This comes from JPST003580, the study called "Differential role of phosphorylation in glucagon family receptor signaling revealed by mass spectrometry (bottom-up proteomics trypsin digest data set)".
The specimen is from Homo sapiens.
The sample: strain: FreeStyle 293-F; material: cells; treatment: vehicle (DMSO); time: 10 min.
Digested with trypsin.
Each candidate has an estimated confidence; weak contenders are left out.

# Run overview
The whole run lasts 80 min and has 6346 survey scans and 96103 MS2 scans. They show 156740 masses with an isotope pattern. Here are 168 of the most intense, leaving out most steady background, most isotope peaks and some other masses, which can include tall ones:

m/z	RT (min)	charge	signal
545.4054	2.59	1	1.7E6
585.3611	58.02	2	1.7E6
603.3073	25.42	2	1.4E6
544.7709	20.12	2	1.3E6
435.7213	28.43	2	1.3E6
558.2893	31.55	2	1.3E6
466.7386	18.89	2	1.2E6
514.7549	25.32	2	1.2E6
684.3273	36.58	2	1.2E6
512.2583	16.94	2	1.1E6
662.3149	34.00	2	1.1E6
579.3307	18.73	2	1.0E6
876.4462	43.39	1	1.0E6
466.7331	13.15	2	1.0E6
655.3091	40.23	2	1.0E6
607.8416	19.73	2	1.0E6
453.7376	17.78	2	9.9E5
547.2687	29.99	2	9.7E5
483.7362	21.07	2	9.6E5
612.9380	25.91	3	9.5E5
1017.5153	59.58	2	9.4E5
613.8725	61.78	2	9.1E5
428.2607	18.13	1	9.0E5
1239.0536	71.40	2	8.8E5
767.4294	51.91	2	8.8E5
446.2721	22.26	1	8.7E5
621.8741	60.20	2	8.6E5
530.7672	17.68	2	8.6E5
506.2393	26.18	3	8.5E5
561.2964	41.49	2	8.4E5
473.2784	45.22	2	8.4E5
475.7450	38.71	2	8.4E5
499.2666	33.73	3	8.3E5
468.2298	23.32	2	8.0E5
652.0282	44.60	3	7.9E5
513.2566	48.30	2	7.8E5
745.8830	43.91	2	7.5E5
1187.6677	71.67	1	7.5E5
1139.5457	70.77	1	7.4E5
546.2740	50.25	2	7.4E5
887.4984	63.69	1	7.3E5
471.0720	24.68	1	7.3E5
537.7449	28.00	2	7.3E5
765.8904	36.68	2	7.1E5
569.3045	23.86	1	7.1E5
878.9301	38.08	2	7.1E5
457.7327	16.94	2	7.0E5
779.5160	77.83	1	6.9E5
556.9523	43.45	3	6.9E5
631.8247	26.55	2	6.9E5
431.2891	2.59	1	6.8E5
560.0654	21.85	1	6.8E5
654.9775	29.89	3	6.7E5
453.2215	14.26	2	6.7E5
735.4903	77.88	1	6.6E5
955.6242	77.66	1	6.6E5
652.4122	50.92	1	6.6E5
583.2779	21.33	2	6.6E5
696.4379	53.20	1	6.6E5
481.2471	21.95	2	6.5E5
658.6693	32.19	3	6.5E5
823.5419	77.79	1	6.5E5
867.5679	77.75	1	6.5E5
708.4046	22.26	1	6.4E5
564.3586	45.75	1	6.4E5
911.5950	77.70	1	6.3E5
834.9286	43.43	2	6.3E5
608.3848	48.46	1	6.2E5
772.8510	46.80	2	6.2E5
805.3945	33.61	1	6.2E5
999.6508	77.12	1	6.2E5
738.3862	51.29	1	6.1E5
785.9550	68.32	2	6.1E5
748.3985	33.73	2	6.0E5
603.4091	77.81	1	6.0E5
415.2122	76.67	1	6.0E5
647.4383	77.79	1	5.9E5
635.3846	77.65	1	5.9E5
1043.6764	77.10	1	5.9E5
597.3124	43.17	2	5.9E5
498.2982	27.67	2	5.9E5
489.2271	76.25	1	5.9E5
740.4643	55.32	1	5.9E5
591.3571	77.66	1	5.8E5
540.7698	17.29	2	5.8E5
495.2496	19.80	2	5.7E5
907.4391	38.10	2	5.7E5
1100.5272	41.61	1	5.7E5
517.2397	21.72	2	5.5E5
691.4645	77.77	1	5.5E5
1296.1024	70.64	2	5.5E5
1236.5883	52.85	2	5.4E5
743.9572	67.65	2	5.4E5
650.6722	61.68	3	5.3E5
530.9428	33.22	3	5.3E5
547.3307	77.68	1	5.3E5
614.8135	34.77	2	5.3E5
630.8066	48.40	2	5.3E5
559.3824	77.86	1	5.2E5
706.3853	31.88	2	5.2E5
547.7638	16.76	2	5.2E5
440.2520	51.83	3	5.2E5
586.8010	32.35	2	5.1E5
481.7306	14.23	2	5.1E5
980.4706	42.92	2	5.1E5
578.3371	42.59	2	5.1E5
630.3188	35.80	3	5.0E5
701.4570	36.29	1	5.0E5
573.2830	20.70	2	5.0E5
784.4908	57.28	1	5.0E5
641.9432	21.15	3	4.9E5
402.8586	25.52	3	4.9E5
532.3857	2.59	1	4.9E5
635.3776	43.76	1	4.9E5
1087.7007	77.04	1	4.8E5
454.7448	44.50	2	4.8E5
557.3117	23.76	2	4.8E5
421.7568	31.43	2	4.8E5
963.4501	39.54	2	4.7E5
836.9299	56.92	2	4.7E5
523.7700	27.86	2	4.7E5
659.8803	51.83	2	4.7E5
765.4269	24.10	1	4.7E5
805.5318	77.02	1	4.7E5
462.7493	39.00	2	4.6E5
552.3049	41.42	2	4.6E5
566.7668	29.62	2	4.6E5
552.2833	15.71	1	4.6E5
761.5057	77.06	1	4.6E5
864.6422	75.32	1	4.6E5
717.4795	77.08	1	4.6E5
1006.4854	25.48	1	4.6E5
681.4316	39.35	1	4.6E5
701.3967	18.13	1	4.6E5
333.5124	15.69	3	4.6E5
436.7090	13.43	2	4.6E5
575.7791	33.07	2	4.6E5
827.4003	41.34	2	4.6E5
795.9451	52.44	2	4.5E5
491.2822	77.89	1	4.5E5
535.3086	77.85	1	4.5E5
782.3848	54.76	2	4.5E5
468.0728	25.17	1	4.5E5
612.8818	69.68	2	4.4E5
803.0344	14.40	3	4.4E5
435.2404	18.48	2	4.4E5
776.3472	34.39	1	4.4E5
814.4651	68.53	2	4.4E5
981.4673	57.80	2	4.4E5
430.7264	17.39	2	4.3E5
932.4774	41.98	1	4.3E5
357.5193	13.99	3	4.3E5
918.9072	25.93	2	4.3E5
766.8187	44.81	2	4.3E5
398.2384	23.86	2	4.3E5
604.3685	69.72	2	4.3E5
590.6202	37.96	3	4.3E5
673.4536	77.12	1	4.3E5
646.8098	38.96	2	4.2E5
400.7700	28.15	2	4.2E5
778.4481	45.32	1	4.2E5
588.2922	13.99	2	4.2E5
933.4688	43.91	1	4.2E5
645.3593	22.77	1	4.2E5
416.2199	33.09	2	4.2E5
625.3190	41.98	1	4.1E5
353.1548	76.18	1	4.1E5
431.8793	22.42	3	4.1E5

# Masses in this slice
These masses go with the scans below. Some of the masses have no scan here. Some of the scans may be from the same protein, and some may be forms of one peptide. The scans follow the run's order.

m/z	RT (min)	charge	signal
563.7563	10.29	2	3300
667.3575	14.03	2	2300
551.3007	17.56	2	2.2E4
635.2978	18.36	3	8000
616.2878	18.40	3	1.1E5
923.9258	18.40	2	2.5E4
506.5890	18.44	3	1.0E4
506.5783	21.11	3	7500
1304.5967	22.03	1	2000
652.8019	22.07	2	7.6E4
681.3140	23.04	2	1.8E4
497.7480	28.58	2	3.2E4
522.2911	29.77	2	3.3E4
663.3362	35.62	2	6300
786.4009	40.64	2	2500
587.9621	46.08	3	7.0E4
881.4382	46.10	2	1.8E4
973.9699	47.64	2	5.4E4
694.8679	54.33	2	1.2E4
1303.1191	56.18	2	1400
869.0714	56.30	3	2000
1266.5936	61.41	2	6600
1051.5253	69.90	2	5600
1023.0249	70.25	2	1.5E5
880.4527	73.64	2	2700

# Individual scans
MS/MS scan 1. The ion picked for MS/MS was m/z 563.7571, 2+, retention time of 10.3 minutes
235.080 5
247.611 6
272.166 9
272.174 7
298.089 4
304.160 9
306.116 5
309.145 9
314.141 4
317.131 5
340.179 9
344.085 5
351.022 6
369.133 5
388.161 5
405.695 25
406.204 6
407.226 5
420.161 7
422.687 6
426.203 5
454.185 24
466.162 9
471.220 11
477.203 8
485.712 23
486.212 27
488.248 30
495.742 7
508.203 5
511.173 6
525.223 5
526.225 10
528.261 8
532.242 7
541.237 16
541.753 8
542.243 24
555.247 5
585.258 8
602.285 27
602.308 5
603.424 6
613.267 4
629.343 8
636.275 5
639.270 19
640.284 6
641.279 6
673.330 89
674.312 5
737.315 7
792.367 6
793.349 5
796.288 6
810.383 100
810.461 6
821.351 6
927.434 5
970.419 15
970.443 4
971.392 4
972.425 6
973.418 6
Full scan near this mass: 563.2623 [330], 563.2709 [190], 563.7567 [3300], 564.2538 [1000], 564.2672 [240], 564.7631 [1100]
Peak annotations: {"304.160": "y2", "488.248": "y4", "602.285": "y5", "673.330": "y6", "810.383": "y7", "405.695": "y7^2+", "970.419": "y8", "485.712": "y8^2+", "317.131": "b2", "454.185": "b3", "525.223": "b4", "639.270": "b5", "471.220": "y4-NH3", "585.258": "y5-NH3", "792.367": "y7-H2O", "793.349": "y7-NH3", "477.203": "y8-NH3^2+", "555.247": "prec-NH3^2+", "369.133": "internal C(cam)HA", "486.212": "y8^2+ iso1"}
Peptide candidates:
* (cam)-VC(cam)HANPSER [0.90]
Source protein: Coatomer subunit beta (COPB1, P53618)

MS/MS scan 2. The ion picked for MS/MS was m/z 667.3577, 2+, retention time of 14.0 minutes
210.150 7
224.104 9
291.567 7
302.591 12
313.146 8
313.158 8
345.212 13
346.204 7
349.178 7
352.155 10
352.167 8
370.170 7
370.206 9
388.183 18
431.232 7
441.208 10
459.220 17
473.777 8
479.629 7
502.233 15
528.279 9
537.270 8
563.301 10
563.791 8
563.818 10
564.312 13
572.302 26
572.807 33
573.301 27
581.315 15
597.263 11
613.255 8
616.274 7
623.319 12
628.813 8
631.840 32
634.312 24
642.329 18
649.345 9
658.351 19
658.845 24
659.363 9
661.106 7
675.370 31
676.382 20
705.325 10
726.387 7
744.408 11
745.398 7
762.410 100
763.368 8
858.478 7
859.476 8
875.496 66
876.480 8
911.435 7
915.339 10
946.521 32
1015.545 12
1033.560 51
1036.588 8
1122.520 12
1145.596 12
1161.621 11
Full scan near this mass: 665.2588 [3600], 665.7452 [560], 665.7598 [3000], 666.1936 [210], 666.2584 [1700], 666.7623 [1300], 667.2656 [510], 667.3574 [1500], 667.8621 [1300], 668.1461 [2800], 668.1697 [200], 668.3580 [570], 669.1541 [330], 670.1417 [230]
Peak annotations: {"345.212": "y3", "675.370": "y6", "762.410": "y7", "875.496": "y8", "946.521": "y9", "1033.560": "y10", "1161.621": "y11", "581.315": "y11^2+", "631.840": "y12^2+", "388.183": "b4", "459.220": "b5", "572.302": "b6", "744.408": "y7-H2O", "858.478": "y8-NH3", "1015.545": "y10-H2O", "572.807": "y11-NH3^2+", "623.319": "y12-NH3^2+", "370.170": "b4-H2O", "441.208": "b5-H2O", "658.351": "prec-H2O^2+", "658.845": "prec-NH3^2+", "859.476": "y8-NH3 iso1"}
Peptide candidates:
* ATQSALSSSRPTK [0.99]
Source protein: Coatomer subunit beta (COPB1, P53618)

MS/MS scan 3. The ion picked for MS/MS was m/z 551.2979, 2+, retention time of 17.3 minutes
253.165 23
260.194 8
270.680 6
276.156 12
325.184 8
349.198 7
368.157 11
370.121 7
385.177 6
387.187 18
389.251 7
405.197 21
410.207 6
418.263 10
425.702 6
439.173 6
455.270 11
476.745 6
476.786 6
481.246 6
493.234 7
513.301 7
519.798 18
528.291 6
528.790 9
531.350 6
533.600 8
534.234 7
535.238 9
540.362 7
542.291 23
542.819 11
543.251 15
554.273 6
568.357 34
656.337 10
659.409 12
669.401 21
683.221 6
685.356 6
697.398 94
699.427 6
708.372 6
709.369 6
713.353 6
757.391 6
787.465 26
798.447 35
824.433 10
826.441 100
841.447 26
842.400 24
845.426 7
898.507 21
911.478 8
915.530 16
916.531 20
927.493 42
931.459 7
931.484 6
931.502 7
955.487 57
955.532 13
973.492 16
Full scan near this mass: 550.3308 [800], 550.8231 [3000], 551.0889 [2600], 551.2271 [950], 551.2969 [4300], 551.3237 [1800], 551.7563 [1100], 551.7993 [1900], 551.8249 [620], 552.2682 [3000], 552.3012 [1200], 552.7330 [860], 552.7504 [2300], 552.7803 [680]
Peak annotations: {"276.156": "y2", "405.197": "y3", "534.234": "y4", "931.484": "y7", "455.270": "b3", "568.357": "b4", "697.398": "b5", "349.198": "b5^2+", "826.441": "b6", "955.487": "b7", "387.187": "y3-H2O", "540.362": "a4", "669.401": "a5", "798.447": "a6", "927.493": "a7", "542.291": "prec-H2O^2+"}
Peptide candidates:
* (cam)-IRQLEEEK [0.70]
Source protein: Myosin-10 (MYH10, P35580), if the peptide is right

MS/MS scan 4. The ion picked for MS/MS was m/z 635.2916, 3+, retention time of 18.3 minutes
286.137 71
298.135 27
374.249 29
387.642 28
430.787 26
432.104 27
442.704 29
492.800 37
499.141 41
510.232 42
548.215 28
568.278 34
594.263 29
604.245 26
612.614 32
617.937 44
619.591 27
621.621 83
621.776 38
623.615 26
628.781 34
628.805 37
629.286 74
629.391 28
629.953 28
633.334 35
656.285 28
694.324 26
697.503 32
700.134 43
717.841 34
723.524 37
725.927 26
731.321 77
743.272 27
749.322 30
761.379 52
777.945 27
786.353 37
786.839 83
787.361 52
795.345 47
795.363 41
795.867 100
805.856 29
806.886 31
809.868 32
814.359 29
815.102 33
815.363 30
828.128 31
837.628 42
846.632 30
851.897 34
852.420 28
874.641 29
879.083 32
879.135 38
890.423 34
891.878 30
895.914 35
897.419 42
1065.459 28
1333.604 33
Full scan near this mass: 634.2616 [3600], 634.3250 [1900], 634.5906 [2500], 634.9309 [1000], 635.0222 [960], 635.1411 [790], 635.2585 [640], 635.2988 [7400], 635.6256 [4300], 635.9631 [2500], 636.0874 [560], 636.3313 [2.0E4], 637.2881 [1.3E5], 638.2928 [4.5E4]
Peak annotations: {"374.249": "y3", "761.379": "y6", "890.423": "y7", "510.232": "y8^2+", "731.321": "y11^2+", "795.363": "y12^2+", "851.897": "y13^2+", "629.286": "b5", "786.353": "y12-H2O^2+", "786.839": "y12-NH3^2+", "298.135": "b3-NH3"}
Peptide candidates:
* NSLQE(cam)QQEEEEEARK [0.65]
* NSLQEQQE(cam)EEEEARK [0.05]
These differ only in where the modification sits.
Source protein: Myosin-10 (MYH10, P35580), if the peptide is right

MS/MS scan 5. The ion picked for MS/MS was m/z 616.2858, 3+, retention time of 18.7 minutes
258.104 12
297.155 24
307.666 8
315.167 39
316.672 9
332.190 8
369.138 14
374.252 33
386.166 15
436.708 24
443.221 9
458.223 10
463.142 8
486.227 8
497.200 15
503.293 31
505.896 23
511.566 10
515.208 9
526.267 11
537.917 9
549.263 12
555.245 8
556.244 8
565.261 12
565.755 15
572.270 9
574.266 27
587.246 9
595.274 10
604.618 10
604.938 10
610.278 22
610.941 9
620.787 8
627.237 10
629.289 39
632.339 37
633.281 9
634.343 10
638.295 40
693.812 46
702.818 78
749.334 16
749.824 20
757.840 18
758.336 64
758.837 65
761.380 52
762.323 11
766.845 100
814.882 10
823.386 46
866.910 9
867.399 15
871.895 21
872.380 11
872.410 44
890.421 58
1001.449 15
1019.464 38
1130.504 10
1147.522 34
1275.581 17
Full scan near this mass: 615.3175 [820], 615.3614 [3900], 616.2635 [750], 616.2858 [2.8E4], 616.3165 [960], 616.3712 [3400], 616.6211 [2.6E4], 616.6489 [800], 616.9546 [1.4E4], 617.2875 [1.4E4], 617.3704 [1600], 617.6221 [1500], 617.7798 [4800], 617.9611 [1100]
Peak annotations: {"374.252": "y3", "503.293": "y4", "632.339": "y5", "316.672": "y5^2+", "761.380": "y6", "890.421": "y7", "1019.464": "y8", "1147.522": "y9", "574.266": "y9^2+", "1275.581": "y10", "638.295": "y10^2+", "702.818": "y11^2+", "766.845": "y12^2+", "511.566": "y12^3+", "823.386": "y13^2+", "549.263": "y13^3+", "866.910": "y14^2+", "315.167": "b3", "443.221": "b4", "572.270": "b5", "307.666": "y5-H2O^2+", "872.410": "y7-H2O", "436.708": "y7-H2O^2+", "1001.449": "y8-H2O", "1130.504": "y9-NH3", "565.261": "y9-H2O^2+", "565.755": "y9-NH3^2+", "629.289": "y10-H2O^2+", "693.812": "y11-H2O^2+", "757.840": "y12-H2O^2+", "758.336": "y12-NH3^2+", "814.882": "y13-NH3^2+", "297.155": "b3-H2O", "555.245": "b5-NH3", "610.278": "prec-H2O^3+", "386.166": "internal QEQ", "458.223": "internal SLQE", "515.208": "internal EQQE", "758.837": "y12-NH3^2+ iso1"}
Peptide candidates:
* NSLQEQQEEEEEARK [0.99]
Source protein: Myosin-10 (MYH10, P35580)

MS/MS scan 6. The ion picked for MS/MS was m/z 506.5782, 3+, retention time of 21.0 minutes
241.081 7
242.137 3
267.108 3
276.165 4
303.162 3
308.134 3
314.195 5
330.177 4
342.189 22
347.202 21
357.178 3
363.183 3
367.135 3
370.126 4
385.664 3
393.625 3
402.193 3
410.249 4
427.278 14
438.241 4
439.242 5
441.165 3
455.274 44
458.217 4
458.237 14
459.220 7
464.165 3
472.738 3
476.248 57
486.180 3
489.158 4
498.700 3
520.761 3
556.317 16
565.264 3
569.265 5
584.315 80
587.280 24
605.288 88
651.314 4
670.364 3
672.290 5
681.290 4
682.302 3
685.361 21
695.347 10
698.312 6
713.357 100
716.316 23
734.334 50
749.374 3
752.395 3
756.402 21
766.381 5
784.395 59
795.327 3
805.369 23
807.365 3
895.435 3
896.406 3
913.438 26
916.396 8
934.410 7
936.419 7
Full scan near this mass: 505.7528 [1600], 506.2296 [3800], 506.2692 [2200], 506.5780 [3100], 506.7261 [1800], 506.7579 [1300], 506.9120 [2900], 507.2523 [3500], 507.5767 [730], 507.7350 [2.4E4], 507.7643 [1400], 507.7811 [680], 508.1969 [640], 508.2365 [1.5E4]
Peak annotations: {"276.165": "y2", "347.202": "y3", "476.248": "y4", "605.288": "y5", "734.334": "y6", "805.369": "y7", "934.410": "y8", "342.189": "b2", "455.274": "b3", "584.315": "b4", "713.357": "b5", "357.178": "b5^2+", "784.395": "b6", "913.438": "b7", "330.177": "y3-NH3", "458.237": "y4-H2O", "459.220": "y4-NH3", "587.280": "y5-H2O", "716.316": "y6-H2O", "916.396": "y8-H2O", "438.241": "b3-NH3", "695.347": "b5-H2O", "766.381": "b6-H2O", "895.435": "b7-H2O", "896.406": "b7-NH3", "314.195": "a2", "427.278": "a3", "556.317": "a4", "685.361": "a5", "756.402": "a6"}
Peptide candidates:
* (cam)-RQLEEAEEEATR [0.75]
Source protein: Myosin-10 (MYH10, P35580), if the peptide is right

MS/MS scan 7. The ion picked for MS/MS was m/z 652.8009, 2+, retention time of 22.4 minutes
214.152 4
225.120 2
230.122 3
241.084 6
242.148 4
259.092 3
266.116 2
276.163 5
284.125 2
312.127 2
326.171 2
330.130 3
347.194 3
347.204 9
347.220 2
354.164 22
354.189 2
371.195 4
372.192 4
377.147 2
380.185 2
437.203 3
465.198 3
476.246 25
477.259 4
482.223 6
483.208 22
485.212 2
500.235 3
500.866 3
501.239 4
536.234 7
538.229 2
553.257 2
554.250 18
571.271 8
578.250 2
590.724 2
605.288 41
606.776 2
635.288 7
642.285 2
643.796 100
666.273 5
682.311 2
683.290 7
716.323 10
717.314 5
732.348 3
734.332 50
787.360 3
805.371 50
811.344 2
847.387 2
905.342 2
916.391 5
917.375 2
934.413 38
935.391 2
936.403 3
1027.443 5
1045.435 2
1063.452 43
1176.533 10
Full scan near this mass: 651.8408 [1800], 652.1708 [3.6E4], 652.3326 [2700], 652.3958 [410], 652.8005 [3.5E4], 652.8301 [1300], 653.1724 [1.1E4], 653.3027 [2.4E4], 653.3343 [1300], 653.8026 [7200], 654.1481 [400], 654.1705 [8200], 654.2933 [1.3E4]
Peak annotations: {"276.163": "y2", "347.204": "y3", "476.246": "y4", "605.288": "y5", "734.332": "y6", "805.371": "y7", "934.413": "y8", "1063.452": "y9", "1176.533": "y10", "242.148": "b2", "371.195": "b3", "500.235": "b4", "571.271": "b5", "716.323": "y6-H2O", "717.314": "y6-NH3", "787.360": "y7-H2O", "916.391": "y8-H2O", "917.375": "y8-NH3", "1045.435": "y9-H2O", "225.120": "b2-NH3", "354.164": "b3-NH3", "482.223": "b4-H2O", "483.208": "b4-NH3", "553.257": "b5-H2O", "554.250": "b5-NH3", "682.311": "b6-H2O", "683.290": "b6-NH3", "811.344": "b7-H2O", "214.152": "a2", "643.796": "prec-H2O^2+", "259.092": "internal EE", "330.130": "internal EEA"}
Peptide candidates:
* QLEEAEEEATR [0.99]
Source protein: Myosin-10 (MYH10, P35580)

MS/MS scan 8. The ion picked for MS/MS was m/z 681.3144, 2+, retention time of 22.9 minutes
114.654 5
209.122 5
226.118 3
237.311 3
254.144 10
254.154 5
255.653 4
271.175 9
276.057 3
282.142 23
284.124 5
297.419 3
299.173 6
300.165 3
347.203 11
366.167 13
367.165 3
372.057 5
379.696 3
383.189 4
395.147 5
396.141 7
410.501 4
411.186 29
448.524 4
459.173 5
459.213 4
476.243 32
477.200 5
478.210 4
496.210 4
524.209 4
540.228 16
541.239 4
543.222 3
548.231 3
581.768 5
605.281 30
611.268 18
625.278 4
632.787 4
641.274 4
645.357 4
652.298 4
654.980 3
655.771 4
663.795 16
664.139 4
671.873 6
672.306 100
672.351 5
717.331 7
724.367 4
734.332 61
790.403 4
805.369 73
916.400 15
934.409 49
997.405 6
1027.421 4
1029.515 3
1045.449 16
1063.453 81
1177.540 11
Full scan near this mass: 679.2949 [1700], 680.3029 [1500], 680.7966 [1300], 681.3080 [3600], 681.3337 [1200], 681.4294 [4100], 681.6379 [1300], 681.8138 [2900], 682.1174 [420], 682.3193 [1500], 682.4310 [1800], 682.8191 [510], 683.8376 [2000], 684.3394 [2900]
Peak annotations: {"347.203": "y3", "476.243": "y4", "734.332": "y6", "805.369": "y7", "934.409": "y8", "1063.453": "y9", "299.173": "b2", "916.400": "y8-H2O", "1045.449": "y9-H2O", "282.142": "b2-NH3", "411.186": "b3-NH3", "540.228": "b4-NH3", "611.268": "b5-NH3", "997.405": "b8-H2O", "271.175": "a2", "672.306": "prec-H2O^2+", "459.173": "internal EEAE"}
Peptide candidates:
* (cam)-QLEEAEEEATR [0.25]
Source protein: Myosin-10 (MYH10, P35580), if the peptide is right

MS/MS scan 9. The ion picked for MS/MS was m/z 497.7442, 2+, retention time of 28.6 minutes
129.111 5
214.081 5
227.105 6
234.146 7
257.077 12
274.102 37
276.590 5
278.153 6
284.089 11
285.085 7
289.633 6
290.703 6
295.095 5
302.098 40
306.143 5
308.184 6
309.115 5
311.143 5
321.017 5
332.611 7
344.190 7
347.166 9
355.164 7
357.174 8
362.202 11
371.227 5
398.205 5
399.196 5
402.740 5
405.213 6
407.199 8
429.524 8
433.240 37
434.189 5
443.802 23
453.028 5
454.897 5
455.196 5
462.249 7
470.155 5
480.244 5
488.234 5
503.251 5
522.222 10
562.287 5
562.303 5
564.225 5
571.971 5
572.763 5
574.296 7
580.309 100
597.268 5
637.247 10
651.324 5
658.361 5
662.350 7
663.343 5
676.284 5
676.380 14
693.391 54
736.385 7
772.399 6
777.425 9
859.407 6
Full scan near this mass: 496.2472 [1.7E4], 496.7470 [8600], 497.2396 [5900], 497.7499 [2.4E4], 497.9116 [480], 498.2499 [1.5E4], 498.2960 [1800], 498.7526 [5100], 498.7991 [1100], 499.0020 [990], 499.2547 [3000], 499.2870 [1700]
Peak annotations: {"234.146": "y2", "362.202": "y3", "433.240": "y4", "580.309": "y5", "693.391": "y6", "302.098": "b2", "344.190": "y3-H2O", "562.303": "y5-H2O", "284.089": "b2-H2O", "274.102": "a2"}
Peptide candidates:
* (cam)-DEIFAQSK [0.50]
* DE(cam)IFAQSK [0.15]
* D(cam)EIFAQSK [0.10]
These differ only in where the modification sits.
Source protein: Myosin-10 (MYH10, P35580), if the peptide is right

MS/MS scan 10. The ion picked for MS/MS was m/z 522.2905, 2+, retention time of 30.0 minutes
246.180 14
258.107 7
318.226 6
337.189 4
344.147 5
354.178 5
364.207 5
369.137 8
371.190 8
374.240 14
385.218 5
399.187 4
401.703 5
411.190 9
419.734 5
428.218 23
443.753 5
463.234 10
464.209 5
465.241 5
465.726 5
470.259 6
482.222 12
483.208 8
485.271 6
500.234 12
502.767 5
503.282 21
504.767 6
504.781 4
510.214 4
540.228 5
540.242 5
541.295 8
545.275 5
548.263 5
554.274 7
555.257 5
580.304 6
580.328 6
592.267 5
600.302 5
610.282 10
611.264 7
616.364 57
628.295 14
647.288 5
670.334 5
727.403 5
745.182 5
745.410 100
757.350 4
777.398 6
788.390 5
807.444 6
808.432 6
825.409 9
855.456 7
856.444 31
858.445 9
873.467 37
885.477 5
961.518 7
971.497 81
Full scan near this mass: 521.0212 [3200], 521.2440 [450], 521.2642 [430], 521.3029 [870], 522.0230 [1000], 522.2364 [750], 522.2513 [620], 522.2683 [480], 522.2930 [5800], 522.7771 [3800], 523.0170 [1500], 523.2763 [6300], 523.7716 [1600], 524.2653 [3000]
Peak annotations: {"246.180": "y2", "374.240": "y4", "503.282": "y5", "616.364": "y6", "745.410": "y7", "873.467": "y8", "428.218": "b3", "541.295": "b4", "670.334": "b5", "485.271": "y5-H2O", "727.403": "y7-H2O", "364.207": "y7-H2O^2+", "855.456": "y8-H2O", "856.444": "y8-NH3", "411.190": "b3-NH3", "258.107": "internal QE", "371.190": "internal QEL", "500.234": "internal QELE"}
Peptide candidates:
* (cam)-LQELEGAVK [0.90]
Source protein: Myosin-10 (MYH10, P35580)

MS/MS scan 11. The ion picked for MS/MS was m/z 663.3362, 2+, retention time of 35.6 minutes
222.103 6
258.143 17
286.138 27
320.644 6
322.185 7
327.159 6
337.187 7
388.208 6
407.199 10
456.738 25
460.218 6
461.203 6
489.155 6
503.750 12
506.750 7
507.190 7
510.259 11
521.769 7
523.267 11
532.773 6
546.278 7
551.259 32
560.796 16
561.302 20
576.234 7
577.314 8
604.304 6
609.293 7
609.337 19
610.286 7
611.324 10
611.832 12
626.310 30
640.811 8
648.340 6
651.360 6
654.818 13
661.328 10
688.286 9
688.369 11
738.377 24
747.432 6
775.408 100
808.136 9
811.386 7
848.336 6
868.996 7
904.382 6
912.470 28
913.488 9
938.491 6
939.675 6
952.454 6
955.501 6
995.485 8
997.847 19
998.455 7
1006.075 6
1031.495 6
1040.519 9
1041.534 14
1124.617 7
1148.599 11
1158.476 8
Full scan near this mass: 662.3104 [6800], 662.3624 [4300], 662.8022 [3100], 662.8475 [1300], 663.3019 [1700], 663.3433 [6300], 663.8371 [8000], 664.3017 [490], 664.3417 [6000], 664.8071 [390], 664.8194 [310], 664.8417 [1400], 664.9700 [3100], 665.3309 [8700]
Peak annotations: {"775.408": "y6", "388.208": "y6^2+", "912.470": "y7", "456.738": "y7^2+", "1040.519": "y8", "577.314": "y9^2+", "286.138": "b2", "551.259": "b4", "661.328": "y5-NH3", "258.143": "a2", "654.818": "prec-NH3^2+"}
Peptide candidates:
* (cam)-DLQHPNEFIR [0.35]
Source protein: Coatomer subunit beta (COPB1, P53618), if the peptide is right

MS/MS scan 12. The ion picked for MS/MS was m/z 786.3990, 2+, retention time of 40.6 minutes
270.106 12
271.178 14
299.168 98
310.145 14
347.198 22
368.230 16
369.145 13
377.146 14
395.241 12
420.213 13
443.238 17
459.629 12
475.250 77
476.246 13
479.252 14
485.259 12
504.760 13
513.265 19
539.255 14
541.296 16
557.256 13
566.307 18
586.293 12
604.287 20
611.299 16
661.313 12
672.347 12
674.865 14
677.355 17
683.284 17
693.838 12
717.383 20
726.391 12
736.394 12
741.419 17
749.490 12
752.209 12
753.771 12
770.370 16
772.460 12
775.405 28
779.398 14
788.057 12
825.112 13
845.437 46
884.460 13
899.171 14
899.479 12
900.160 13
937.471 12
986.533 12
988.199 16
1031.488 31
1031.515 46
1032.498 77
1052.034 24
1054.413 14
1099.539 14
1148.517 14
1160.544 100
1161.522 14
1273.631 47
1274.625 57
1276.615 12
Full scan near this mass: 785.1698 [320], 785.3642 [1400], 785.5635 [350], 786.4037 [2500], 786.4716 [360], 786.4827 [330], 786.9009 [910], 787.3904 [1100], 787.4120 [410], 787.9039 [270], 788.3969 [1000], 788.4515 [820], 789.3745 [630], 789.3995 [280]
Peak annotations: {"347.198": "y3", "475.250": "y4", "604.287": "y5", "717.383": "y6", "845.437": "y7", "1031.488": "y8", "1160.544": "y9", "1273.631": "y10", "299.168": "b3", "541.296": "b5", "586.293": "y5-H2O", "271.178": "a3", "557.256": "internal QLEE(cam)", "1274.625": "y10 iso1"}
Peptide candidates:
* IGQLEE(cam)QLEQEAK [0.90]
Source protein: Myosin-10 (MYH10, P35580)

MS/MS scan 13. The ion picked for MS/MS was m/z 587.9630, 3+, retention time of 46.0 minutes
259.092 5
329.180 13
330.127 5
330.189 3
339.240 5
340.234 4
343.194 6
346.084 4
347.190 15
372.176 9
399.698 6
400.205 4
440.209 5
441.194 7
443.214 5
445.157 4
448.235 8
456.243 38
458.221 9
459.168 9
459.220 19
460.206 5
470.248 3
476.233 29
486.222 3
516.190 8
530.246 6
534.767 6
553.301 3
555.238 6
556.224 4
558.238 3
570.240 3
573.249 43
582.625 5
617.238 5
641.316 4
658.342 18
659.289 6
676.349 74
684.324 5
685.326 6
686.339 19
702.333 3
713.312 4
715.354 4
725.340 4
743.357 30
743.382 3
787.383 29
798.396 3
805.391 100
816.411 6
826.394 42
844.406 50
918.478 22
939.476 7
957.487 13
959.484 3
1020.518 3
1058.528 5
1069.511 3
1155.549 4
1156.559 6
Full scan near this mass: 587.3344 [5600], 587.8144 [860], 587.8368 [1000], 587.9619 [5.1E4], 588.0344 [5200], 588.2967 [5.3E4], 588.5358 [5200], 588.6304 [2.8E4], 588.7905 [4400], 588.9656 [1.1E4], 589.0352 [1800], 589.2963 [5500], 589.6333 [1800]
Peak annotations: {"347.190": "y3", "476.233": "y4", "676.349": "y6", "805.391": "y7", "918.478": "y8", "343.194": "b3", "458.221": "b4", "573.249": "b5", "686.339": "b6", "743.357": "b7", "372.176": "b7^2+", "844.406": "b8", "957.487": "b9", "329.180": "y3-H2O", "658.342": "y6-H2O", "787.383": "y7-H2O", "1058.528": "y10-H2O", "440.209": "b4-H2O", "441.194": "b4-NH3", "555.238": "b5-H2O", "556.224": "b5-NH3", "725.340": "b7-H2O", "826.394": "b8-H2O", "939.476": "b9-H2O", "470.248": "b9-H2O^2+", "1069.511": "b10-NH3", "534.767": "b10-H2O^2+", "1155.549": "b11-H2O", "816.411": "a8", "259.092": "internal EE", "330.127": "internal VDD", "346.084": "internal DDD", "443.214": "internal LEEA", "445.157": "internal VDDD", "459.168": "internal DDDL"}
Peptide candidates:
* KVDDDLGTIESLEEAK [0.99]
Source protein: Myosin-10 (MYH10, P35580)

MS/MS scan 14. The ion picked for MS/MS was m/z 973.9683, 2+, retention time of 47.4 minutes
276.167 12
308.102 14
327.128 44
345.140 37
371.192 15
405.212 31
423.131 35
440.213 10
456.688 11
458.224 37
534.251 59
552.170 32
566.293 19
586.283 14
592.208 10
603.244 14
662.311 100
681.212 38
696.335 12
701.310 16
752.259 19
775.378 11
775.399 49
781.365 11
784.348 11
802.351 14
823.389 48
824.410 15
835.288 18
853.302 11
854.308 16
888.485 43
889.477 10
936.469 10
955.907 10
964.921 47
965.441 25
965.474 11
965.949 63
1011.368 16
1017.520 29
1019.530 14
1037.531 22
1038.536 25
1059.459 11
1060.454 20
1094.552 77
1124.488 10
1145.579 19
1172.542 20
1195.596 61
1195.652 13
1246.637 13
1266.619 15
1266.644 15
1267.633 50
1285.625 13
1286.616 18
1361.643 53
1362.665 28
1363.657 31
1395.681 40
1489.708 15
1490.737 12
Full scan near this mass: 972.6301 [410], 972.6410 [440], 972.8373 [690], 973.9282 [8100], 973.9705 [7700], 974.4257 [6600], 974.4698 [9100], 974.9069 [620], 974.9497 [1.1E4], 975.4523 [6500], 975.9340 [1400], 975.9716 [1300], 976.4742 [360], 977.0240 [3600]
Peak annotations: {"276.167": "y2", "405.212": "y3", "534.251": "y4", "662.311": "y5", "775.399": "y6", "888.485": "y7", "1017.520": "y8", "1145.579": "y9", "1246.637": "y10", "1361.643": "y11", "1489.708": "y12", "345.140": "b3", "458.224": "b4", "586.283": "b5", "701.310": "b6", "802.351": "b7", "1059.459": "b9", "1172.542": "b10", "1285.625": "b11", "327.128": "b3-H2O", "440.213": "b4-H2O", "784.348": "b7-H2O", "1395.681": "b12-H2O", "371.192": "internal QEL"}
Peptide candidates:
* ESQLQDTQELLQEETR [0.99]
Source protein: Myosin-10 (MYH10, P35580)

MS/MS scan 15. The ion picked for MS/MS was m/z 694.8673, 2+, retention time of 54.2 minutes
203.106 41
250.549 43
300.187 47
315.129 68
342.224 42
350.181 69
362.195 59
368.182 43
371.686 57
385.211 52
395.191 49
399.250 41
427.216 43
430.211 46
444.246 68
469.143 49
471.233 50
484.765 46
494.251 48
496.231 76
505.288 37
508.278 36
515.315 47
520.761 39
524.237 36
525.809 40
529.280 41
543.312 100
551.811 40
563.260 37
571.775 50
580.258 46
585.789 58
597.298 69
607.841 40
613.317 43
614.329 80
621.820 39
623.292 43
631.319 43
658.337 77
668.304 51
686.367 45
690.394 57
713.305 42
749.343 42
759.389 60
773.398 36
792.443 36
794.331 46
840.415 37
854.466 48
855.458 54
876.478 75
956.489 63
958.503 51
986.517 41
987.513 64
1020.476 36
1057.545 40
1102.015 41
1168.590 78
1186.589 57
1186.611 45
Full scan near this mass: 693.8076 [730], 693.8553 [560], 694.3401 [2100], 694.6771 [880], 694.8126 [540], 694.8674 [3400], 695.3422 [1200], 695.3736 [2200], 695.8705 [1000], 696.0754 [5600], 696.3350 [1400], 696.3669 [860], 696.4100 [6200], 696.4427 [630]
Peak annotations: {"1186.611": "y11", "203.106": "b2", "444.246": "b4", "543.312": "b5", "658.337": "b6", "759.389": "b7", "986.517": "b9", "1057.545": "b10", "1186.589": "b11", "385.211": "y4-H2O", "613.317": "y6-NH3", "427.216": "b4-NH3", "854.466": "b8-H2O", "855.458": "b8-NH3", "1168.590": "b11-H2O", "515.315": "a5", "686.367": "prec-NH3^2+", "315.129": "internal NAE"}
Peptide candidates:
* TTLQVDTLNAELA [0.99]
Source protein: Myosin-10 (MYH10, P35580)

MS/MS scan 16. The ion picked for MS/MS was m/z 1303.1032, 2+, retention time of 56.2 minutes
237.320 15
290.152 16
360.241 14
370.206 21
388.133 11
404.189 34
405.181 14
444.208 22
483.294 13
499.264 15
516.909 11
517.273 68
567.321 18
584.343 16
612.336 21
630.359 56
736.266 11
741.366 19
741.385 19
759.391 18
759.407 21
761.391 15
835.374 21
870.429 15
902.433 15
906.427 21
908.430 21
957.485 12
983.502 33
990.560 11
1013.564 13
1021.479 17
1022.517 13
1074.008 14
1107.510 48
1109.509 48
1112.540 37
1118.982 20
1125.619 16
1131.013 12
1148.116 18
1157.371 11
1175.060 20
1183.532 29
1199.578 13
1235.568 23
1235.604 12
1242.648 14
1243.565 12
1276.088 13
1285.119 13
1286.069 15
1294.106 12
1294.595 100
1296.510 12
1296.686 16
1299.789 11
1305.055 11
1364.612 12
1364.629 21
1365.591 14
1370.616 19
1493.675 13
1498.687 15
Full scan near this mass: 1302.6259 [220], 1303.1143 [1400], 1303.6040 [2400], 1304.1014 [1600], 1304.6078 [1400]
Peak annotations: {"404.189": "y3", "517.273": "y4", "630.359": "y5", "759.407": "y6", "906.427": "y7", "1107.510": "y9", "1235.568": "y10", "1364.612": "y11", "1493.675": "y12", "370.206": "b3", "483.294": "b4", "612.336": "b5", "741.385": "b6", "870.429": "b7", "983.502": "b8", "1112.540": "b9", "1370.616": "b11", "1498.687": "b12", "499.264": "y4-H2O", "1109.509": "y18-H2O^2+", "584.343": "a5", "1294.106": "prec-H2O^2+", "1294.595": "prec-NH3^2+", "388.133": "internal EEE"}
Peptide candidates:
* (cam)-IAQLEEELEEEQSNM(ox)ELLNDR [0.75]
Source protein: Myosin-10 (MYH10, P35580), if the peptide is right

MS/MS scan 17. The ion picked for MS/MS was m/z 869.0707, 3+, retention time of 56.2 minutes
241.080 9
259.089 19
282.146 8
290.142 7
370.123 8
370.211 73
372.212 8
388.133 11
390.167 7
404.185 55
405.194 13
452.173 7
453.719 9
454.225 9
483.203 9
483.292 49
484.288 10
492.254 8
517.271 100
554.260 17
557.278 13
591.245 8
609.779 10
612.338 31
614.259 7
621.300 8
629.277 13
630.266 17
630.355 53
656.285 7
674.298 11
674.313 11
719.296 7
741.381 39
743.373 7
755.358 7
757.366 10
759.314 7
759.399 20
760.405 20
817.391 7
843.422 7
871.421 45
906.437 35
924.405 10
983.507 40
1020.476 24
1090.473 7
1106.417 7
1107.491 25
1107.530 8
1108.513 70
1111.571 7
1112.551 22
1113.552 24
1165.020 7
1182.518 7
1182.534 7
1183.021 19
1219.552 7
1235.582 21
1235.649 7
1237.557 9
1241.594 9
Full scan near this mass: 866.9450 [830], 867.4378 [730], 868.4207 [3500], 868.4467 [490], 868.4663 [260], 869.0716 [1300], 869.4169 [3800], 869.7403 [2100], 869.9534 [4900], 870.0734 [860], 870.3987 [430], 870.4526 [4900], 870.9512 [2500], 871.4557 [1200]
Peak annotations: {"290.142": "y2", "404.185": "y3", "517.271": "y4", "630.355": "y5", "759.399": "y6", "906.437": "y7", "453.719": "y7^2+", "1020.476": "y8", "1107.491": "y9", "554.260": "y9^2+", "1235.582": "y10", "1182.534": "y19^2+", "370.211": "b3", "483.292": "b4", "612.338": "b5", "741.381": "b6", "983.507": "b8", "1112.551": "b9", "1241.594": "b10", "1090.473": "y9-NH3", "609.779": "y10-NH3^2+", "674.298": "y11-NH3^2+", "924.405": "y15-NH3^2+", "370.123": "internal EEE-H2O", "388.133": "internal EEE", "454.225": "y7^2+ iso1", "1113.552": "b9 iso1"}
Peptide candidates:
* (cam)-IAQLEEELEEEQSNM(ox)ELLNDR [0.70]
Source protein: Myosin-10 (MYH10, P35580), if the peptide is right

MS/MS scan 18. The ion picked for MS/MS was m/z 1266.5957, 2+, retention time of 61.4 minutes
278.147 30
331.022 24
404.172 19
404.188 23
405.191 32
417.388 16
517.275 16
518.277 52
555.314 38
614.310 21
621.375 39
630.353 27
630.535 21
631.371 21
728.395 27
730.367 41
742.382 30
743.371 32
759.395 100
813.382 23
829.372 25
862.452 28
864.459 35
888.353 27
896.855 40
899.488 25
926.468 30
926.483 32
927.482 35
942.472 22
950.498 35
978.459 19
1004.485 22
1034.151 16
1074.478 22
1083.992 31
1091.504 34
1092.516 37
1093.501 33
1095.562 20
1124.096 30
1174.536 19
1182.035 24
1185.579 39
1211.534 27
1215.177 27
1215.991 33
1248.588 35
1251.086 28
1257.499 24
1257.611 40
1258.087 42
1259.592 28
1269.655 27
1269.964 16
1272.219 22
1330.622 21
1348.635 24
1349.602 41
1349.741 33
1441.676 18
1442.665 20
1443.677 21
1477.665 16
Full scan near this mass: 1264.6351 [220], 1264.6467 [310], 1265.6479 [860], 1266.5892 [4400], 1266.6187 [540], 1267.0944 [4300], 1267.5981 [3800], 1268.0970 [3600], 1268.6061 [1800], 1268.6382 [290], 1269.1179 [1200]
Peak annotations: {"404.188": "y3", "517.275": "y4", "630.353": "y5", "759.395": "y6", "1004.485": "y8", "1091.504": "y9", "1348.635": "y11", "1477.665": "y12", "1174.536": "y19^2+", "555.314": "b5", "926.483": "b8", "1441.676": "b12", "742.382": "y6-NH3", "1074.478": "y9-NH3", "1330.622": "y11-H2O", "1257.611": "prec-H2O^2+", "1258.087": "prec-NH3^2+", "927.482": "b8 iso1", "1092.516": "y9 iso1"}
Peptide candidates:
* IAQLEEELEEEQSNMELLNDR [0.99]
Source protein: Myosin-10 (MYH10, P35580)

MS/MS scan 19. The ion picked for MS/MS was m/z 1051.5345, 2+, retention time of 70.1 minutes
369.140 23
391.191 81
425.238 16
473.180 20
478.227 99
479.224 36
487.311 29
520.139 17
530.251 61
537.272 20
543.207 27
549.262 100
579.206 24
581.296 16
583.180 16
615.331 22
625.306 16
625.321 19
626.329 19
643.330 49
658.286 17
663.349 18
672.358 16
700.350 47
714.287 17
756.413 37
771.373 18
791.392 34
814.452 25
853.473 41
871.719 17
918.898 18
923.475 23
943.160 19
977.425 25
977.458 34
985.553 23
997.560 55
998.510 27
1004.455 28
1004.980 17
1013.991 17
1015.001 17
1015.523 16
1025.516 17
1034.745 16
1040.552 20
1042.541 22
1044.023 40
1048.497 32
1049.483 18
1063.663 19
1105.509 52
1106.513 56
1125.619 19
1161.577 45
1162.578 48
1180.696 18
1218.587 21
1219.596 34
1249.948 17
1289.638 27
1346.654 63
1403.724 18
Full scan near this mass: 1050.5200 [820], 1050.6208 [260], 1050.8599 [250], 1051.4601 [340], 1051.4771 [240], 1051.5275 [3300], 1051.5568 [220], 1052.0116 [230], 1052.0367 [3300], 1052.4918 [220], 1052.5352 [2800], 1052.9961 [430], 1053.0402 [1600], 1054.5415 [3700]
Peak annotations: {"391.191": "y3", "478.227": "y4", "549.262": "y5", "791.392": "y7", "977.458": "y8", "1105.509": "y9", "1218.587": "y10", "1346.654": "y11", "530.251": "b5", "643.330": "b6", "756.413": "b7", "997.560": "b9", "1125.619": "b10", "625.321": "b6-H2O", "615.331": "a6", "1042.541": "prec-H2O^2+", "1106.513": "y9 iso1"}
Peptide candidates:
* SLEAEILQLQE(cam)ELASSER [0.70]
Source protein: Myosin-10 (MYH10, P35580), if the peptide is right

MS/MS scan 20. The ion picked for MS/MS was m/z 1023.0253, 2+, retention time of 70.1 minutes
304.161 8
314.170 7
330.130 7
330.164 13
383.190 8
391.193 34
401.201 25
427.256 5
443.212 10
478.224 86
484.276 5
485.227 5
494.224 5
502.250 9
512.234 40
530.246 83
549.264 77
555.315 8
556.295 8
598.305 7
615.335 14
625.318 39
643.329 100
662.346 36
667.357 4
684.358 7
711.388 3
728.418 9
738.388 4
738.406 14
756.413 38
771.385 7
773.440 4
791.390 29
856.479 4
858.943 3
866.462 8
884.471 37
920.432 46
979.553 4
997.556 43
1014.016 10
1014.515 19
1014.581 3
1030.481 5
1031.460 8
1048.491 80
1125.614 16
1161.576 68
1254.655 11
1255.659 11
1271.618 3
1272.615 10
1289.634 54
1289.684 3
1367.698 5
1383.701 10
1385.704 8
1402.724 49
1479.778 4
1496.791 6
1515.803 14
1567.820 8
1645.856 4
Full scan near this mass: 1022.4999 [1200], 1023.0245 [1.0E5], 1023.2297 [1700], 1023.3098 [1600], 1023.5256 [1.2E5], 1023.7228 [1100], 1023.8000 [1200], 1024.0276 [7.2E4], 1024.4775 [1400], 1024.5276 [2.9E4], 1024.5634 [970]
Peak annotations: {"304.161": "y2", "391.193": "y3", "478.224": "y4", "549.264": "y5", "662.346": "y6", "791.390": "y7", "920.432": "y8", "1048.491": "y9", "1161.576": "y10", "1289.634": "y11", "1402.724": "y12", "1515.803": "y13", "330.164": "b3", "401.201": "b4", "530.246": "b5", "643.329": "b6", "756.413": "b7", "884.471": "b8", "997.556": "b9", "1125.614": "b10", "1254.655": "b11", "1383.701": "b12", "1496.791": "b13", "1567.820": "b14", "1030.481": "y9-H2O", "1031.460": "y9-NH3", "1271.618": "y11-H2O", "1272.615": "y11-NH3", "383.190": "b4-H2O", "512.234": "b5-H2O", "625.318": "b6-H2O", "738.406": "b7-H2O", "866.462": "b8-H2O", "979.553": "b9-H2O", "502.250": "a5", "615.335": "a6", "728.418": "a7", "856.479": "a8", "1014.016": "prec-H2O^2+", "1014.515": "prec-NH3^2+", "314.170": "internal LEA", "330.130": "internal EAE", "427.256": "internal AEIL", "443.212": "internal LEAE", "484.276": "internal EILQ", "1255.659": "b11 iso1"}
Peptide candidates:
* SLEAEILQLQEELASSER [0.99]
Source protein: Myosin-10 (MYH10, P35580)

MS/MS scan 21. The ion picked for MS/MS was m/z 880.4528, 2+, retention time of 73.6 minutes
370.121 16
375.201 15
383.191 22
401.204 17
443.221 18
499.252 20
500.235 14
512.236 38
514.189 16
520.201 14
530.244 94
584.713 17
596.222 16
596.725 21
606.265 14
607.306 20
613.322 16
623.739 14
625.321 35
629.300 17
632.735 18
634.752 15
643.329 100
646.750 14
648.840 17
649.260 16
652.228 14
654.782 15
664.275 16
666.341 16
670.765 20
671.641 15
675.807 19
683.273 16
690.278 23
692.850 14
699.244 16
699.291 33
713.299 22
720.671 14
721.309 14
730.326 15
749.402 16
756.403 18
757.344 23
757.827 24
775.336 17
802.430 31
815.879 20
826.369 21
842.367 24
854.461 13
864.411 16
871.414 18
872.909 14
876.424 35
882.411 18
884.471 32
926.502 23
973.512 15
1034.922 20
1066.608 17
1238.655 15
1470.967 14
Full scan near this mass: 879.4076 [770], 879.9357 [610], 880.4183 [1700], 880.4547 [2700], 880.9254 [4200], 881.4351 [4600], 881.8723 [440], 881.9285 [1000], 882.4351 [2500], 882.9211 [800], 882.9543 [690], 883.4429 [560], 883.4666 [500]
Compared with scan 20, this peptide measures about 285.14 Da lighter. Shared peaks include scan 20's b4, b5, b6, b7 and b8. Shifted by that mass: scan 20's y10 to 876.424 (y8 here).
Peak annotations: {"876.424": "y8", "401.204": "b4", "530.244": "b5", "643.329": "b6", "756.403": "b7", "884.471": "b8", "383.191": "b4-H2O", "512.236": "b5-H2O", "625.321": "b6-H2O", "499.252": "internal QLQE", "500.235": "internal LQEE"}
Peptide candidates:
* SLEAEILQLQEELASS [0.75]
Source protein: Myosin-10 (MYH10, P35580), if the peptide is right

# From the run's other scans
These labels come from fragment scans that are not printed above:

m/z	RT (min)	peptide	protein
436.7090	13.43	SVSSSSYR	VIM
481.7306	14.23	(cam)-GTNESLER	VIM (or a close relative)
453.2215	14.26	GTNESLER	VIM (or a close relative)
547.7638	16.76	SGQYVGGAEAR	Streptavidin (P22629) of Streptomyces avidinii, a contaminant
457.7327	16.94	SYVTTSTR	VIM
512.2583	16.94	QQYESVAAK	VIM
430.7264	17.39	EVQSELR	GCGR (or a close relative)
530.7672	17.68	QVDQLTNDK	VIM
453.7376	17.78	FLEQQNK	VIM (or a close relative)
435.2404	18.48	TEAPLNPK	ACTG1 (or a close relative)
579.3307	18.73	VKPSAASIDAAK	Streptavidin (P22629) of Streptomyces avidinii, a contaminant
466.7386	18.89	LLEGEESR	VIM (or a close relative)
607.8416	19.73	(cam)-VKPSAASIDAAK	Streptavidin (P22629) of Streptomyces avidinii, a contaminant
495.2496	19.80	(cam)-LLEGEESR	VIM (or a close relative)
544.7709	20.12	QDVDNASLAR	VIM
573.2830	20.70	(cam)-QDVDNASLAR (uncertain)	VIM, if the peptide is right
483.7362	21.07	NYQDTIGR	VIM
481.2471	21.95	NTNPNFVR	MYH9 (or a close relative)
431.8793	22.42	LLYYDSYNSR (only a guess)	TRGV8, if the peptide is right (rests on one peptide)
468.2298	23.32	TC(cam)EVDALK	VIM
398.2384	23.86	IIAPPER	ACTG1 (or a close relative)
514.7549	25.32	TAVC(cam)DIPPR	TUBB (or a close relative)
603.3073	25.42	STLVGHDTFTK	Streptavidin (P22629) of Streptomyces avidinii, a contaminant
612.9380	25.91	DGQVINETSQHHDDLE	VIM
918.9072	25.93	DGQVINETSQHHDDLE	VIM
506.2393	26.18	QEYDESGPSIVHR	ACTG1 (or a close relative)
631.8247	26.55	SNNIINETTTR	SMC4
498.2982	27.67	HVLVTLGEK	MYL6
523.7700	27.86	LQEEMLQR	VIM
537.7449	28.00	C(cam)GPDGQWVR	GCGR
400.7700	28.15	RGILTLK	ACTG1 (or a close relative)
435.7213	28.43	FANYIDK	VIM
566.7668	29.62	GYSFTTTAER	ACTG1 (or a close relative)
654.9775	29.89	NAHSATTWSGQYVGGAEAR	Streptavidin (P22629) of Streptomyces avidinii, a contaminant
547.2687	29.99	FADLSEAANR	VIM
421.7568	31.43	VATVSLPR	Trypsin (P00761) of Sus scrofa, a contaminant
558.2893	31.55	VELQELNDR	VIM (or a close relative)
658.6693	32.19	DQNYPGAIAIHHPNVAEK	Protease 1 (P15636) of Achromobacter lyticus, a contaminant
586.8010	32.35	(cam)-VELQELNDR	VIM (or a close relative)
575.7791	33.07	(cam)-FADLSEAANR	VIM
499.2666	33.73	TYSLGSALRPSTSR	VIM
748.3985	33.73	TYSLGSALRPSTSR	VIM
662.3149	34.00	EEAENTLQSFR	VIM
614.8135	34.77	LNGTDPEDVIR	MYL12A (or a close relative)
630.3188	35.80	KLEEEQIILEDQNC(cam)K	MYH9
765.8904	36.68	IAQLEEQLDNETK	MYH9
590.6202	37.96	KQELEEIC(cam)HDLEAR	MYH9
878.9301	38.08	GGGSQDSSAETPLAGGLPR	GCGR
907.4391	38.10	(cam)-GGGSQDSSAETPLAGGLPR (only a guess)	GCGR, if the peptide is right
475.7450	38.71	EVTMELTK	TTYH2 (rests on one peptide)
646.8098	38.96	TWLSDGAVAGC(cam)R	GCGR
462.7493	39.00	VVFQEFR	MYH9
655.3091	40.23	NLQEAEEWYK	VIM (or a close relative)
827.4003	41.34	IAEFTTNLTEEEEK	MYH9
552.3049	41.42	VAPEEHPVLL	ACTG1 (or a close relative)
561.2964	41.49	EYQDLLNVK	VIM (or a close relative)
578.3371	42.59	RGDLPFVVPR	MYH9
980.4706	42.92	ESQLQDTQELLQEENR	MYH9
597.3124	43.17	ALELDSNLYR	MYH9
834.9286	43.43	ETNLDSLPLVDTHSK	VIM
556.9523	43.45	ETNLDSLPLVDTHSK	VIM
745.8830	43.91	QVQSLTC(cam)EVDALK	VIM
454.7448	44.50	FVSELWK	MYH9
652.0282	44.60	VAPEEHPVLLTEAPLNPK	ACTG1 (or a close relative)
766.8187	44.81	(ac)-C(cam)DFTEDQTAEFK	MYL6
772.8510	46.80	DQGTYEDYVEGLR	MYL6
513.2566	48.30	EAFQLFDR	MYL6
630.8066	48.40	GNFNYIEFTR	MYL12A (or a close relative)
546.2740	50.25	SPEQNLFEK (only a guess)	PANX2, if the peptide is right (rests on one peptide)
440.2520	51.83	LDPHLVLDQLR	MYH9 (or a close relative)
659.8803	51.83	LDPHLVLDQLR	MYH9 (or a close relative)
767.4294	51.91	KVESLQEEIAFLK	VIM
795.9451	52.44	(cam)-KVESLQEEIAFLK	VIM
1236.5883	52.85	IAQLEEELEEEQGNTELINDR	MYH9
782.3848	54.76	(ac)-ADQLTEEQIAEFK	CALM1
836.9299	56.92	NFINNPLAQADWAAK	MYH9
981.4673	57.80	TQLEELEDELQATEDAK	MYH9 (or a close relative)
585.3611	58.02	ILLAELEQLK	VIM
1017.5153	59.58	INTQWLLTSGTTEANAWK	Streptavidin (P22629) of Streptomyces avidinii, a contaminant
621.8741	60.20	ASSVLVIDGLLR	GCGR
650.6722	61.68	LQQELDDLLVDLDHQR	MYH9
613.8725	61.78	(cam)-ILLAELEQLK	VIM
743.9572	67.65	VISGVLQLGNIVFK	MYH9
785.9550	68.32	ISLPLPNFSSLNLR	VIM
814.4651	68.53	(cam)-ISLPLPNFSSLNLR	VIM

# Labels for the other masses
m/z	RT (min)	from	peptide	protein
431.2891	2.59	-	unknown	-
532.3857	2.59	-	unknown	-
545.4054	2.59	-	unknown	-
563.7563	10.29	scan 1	(cam)-VC(cam)HANPSER	COPB1
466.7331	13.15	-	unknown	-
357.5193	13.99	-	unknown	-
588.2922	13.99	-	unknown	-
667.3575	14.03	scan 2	ATQSALSSSRPTK	COPB1
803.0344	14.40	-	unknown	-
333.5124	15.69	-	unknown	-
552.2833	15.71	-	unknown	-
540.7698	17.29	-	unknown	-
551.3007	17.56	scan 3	(cam)-IRQLEEEK (uncertain)	MYH10, if the peptide is right
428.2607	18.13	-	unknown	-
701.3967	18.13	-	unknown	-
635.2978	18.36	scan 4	NSLQE(cam)QQEEEEEARK (uncertain)	MYH10, if the peptide is right
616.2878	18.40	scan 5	NSLQEQQEEEEEARK	MYH10
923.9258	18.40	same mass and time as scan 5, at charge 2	NSLQEQQEEEEEARK	MYH10
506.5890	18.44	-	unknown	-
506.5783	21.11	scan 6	(cam)-RQLEEAEEEATR (uncertain)	MYH10, if the peptide is right
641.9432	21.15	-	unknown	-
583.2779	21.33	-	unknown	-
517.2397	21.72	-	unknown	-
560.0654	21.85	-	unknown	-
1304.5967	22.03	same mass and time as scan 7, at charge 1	QLEEAEEEATR	MYH10
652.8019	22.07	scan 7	QLEEAEEEATR	MYH10
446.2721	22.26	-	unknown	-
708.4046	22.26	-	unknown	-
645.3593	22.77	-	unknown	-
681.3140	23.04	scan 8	(cam)-QLEEAEEEATR (only a guess)	MYH10, if the peptide is right
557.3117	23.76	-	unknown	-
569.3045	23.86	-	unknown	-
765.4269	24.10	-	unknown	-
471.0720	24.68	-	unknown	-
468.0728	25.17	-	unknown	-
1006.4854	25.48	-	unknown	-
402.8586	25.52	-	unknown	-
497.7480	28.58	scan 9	(cam)-DEIFAQSK (uncertain)	MYH10, if the peptide is right
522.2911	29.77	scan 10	(cam)-LQELEGAVK	MYH10
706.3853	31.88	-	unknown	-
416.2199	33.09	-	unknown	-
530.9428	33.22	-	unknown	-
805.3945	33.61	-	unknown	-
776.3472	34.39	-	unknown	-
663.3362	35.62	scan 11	(cam)-DLQHPNEFIR (only a guess)	COPB1, if the peptide is right
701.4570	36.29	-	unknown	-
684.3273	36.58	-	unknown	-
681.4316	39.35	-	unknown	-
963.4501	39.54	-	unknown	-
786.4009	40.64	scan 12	IGQLEE(cam)QLEQEAK	MYH10
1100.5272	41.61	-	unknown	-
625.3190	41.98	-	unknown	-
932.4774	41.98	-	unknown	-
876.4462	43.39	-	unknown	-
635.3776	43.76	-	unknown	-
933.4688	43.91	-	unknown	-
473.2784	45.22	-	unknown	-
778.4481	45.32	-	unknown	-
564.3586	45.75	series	likely an ethoxylated polymer, one of a series 44.026 Da apart in neutral mass	-
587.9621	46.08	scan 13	KVDDDLGTIESLEEAK	MYH10
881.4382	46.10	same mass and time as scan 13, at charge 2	KVDDDLGTIESLEEAK	MYH10
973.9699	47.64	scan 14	ESQLQDTQELLQEETR	MYH10
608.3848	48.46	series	likely an ethoxylated polymer, one of a series 44.026 Da apart in neutral mass	-
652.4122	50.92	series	likely an ethoxylated polymer, one of a series 44.026 Da apart in neutral mass	-
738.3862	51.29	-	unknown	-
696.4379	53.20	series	likely an ethoxylated polymer, one of a series 44.026 Da apart in neutral mass	-
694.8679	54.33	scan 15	TTLQVDTLNAELA	MYH10
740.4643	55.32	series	likely an ethoxylated polymer, one of a series 44.026 Da apart in neutral mass	-
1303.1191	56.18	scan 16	(cam)-IAQLEEELEEEQSNM(ox)ELLNDR (uncertain)	MYH10, if the peptide is right
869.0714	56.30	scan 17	(cam)-IAQLEEELEEEQSNM(ox)ELLNDR (uncertain)	MYH10, if the peptide is right
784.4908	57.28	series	likely an ethoxylated polymer, one of a series 44.026 Da apart in neutral mass	-
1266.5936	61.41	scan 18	IAQLEEELEEEQSNMELLNDR	MYH10
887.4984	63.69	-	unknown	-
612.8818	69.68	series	likely an ethoxylated polymer, one of a series 44.026 Da apart in neutral mass	-
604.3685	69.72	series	likely an ethoxylated polymer, one of a series 44.026 Da apart in neutral mass	-
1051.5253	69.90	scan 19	SLEAEILQLQE(cam)ELASSER (uncertain)	MYH10, if the peptide is right
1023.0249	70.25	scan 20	SLEAEILQLQEELASSER	MYH10
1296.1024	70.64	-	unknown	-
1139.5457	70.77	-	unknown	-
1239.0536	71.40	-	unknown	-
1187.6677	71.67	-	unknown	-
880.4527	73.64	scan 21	SLEAEILQLQEELASS (uncertain)	MYH10, if the peptide is right
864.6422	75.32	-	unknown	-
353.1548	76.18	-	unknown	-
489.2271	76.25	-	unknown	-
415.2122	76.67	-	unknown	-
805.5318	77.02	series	likely an ethoxylated polymer, one of a series 44.026 Da apart in neutral mass	-
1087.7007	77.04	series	likely an ethoxylated polymer, one of a series 44.026 Da apart in neutral mass	-
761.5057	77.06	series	likely an ethoxylated polymer, one of a series 44.026 Da apart in neutral mass	-
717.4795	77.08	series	likely an ethoxylated polymer, one of a series 44.026 Da apart in neutral mass	-
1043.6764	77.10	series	likely an ethoxylated polymer, one of a series 44.026 Da apart in neutral mass	-
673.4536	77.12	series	likely an ethoxylated polymer, one of a series 44.026 Da apart in neutral mass	-
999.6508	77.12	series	likely an ethoxylated polymer, one of a series 44.026 Da apart in neutral mass	-
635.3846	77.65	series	likely an ethoxylated polymer, one of a series 44.026 Da apart in neutral mass	-
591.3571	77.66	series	likely an ethoxylated polymer, one of a series 44.026 Da apart in neutral mass	-
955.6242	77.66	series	likely an ethoxylated polymer, one of a series 44.026 Da apart in neutral mass	-
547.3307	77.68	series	likely an ethoxylated polymer, one of a series 44.026 Da apart in neutral mass	-
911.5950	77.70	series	likely an ethoxylated polymer, one of a series 44.026 Da apart in neutral mass	-
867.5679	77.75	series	likely an ethoxylated polymer, one of a series 44.026 Da apart in neutral mass	-
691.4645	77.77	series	likely an ethoxylated polymer, one of a series 44.026 Da apart in neutral mass	-
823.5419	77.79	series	likely an ethoxylated polymer, one of a series 44.026 Da apart in neutral mass	-
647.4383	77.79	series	likely an ethoxylated polymer, one of a series 44.026 Da apart in neutral mass	-
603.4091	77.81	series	likely an ethoxylated polymer, one of a series 44.026 Da apart in neutral mass	-
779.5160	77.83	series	likely an ethoxylated polymer, one of a series 44.026 Da apart in neutral mass	-
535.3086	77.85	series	likely an ethoxylated polymer, one of a series 44.026 Da apart in neutral mass	-
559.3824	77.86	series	likely an ethoxylated polymer, one of a series 44.026 Da apart in neutral mass	-
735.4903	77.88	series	likely an ethoxylated polymer, one of a series 44.026 Da apart in neutral mass	-
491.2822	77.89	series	likely an ethoxylated polymer, one of a series 44.026 Da apart in neutral mass	-

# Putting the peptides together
- Scans 1 and 2: 2 peptides of Coatomer subunit beta (COPB1, P53618). These scans cover residues 234-242 and 522-534 of its 953 residues. Scan 11 may belong here too.
- Scans 5, 7, 10, 12, 13, 14, 15, 18 and 20: 9 peptides of Myosin-10 (MYH10, P35580). These scans cover residues 1314-1329, 1346-1360, 1379-1394, 1684-1701, 1738-1758, 1762-1774, 1801-1809, 1823-1835 and 1885-1895 of its 1976 residues. Scans 3, 4, 6, 8, 9, 16, 17, 19 and 21 may belong here too.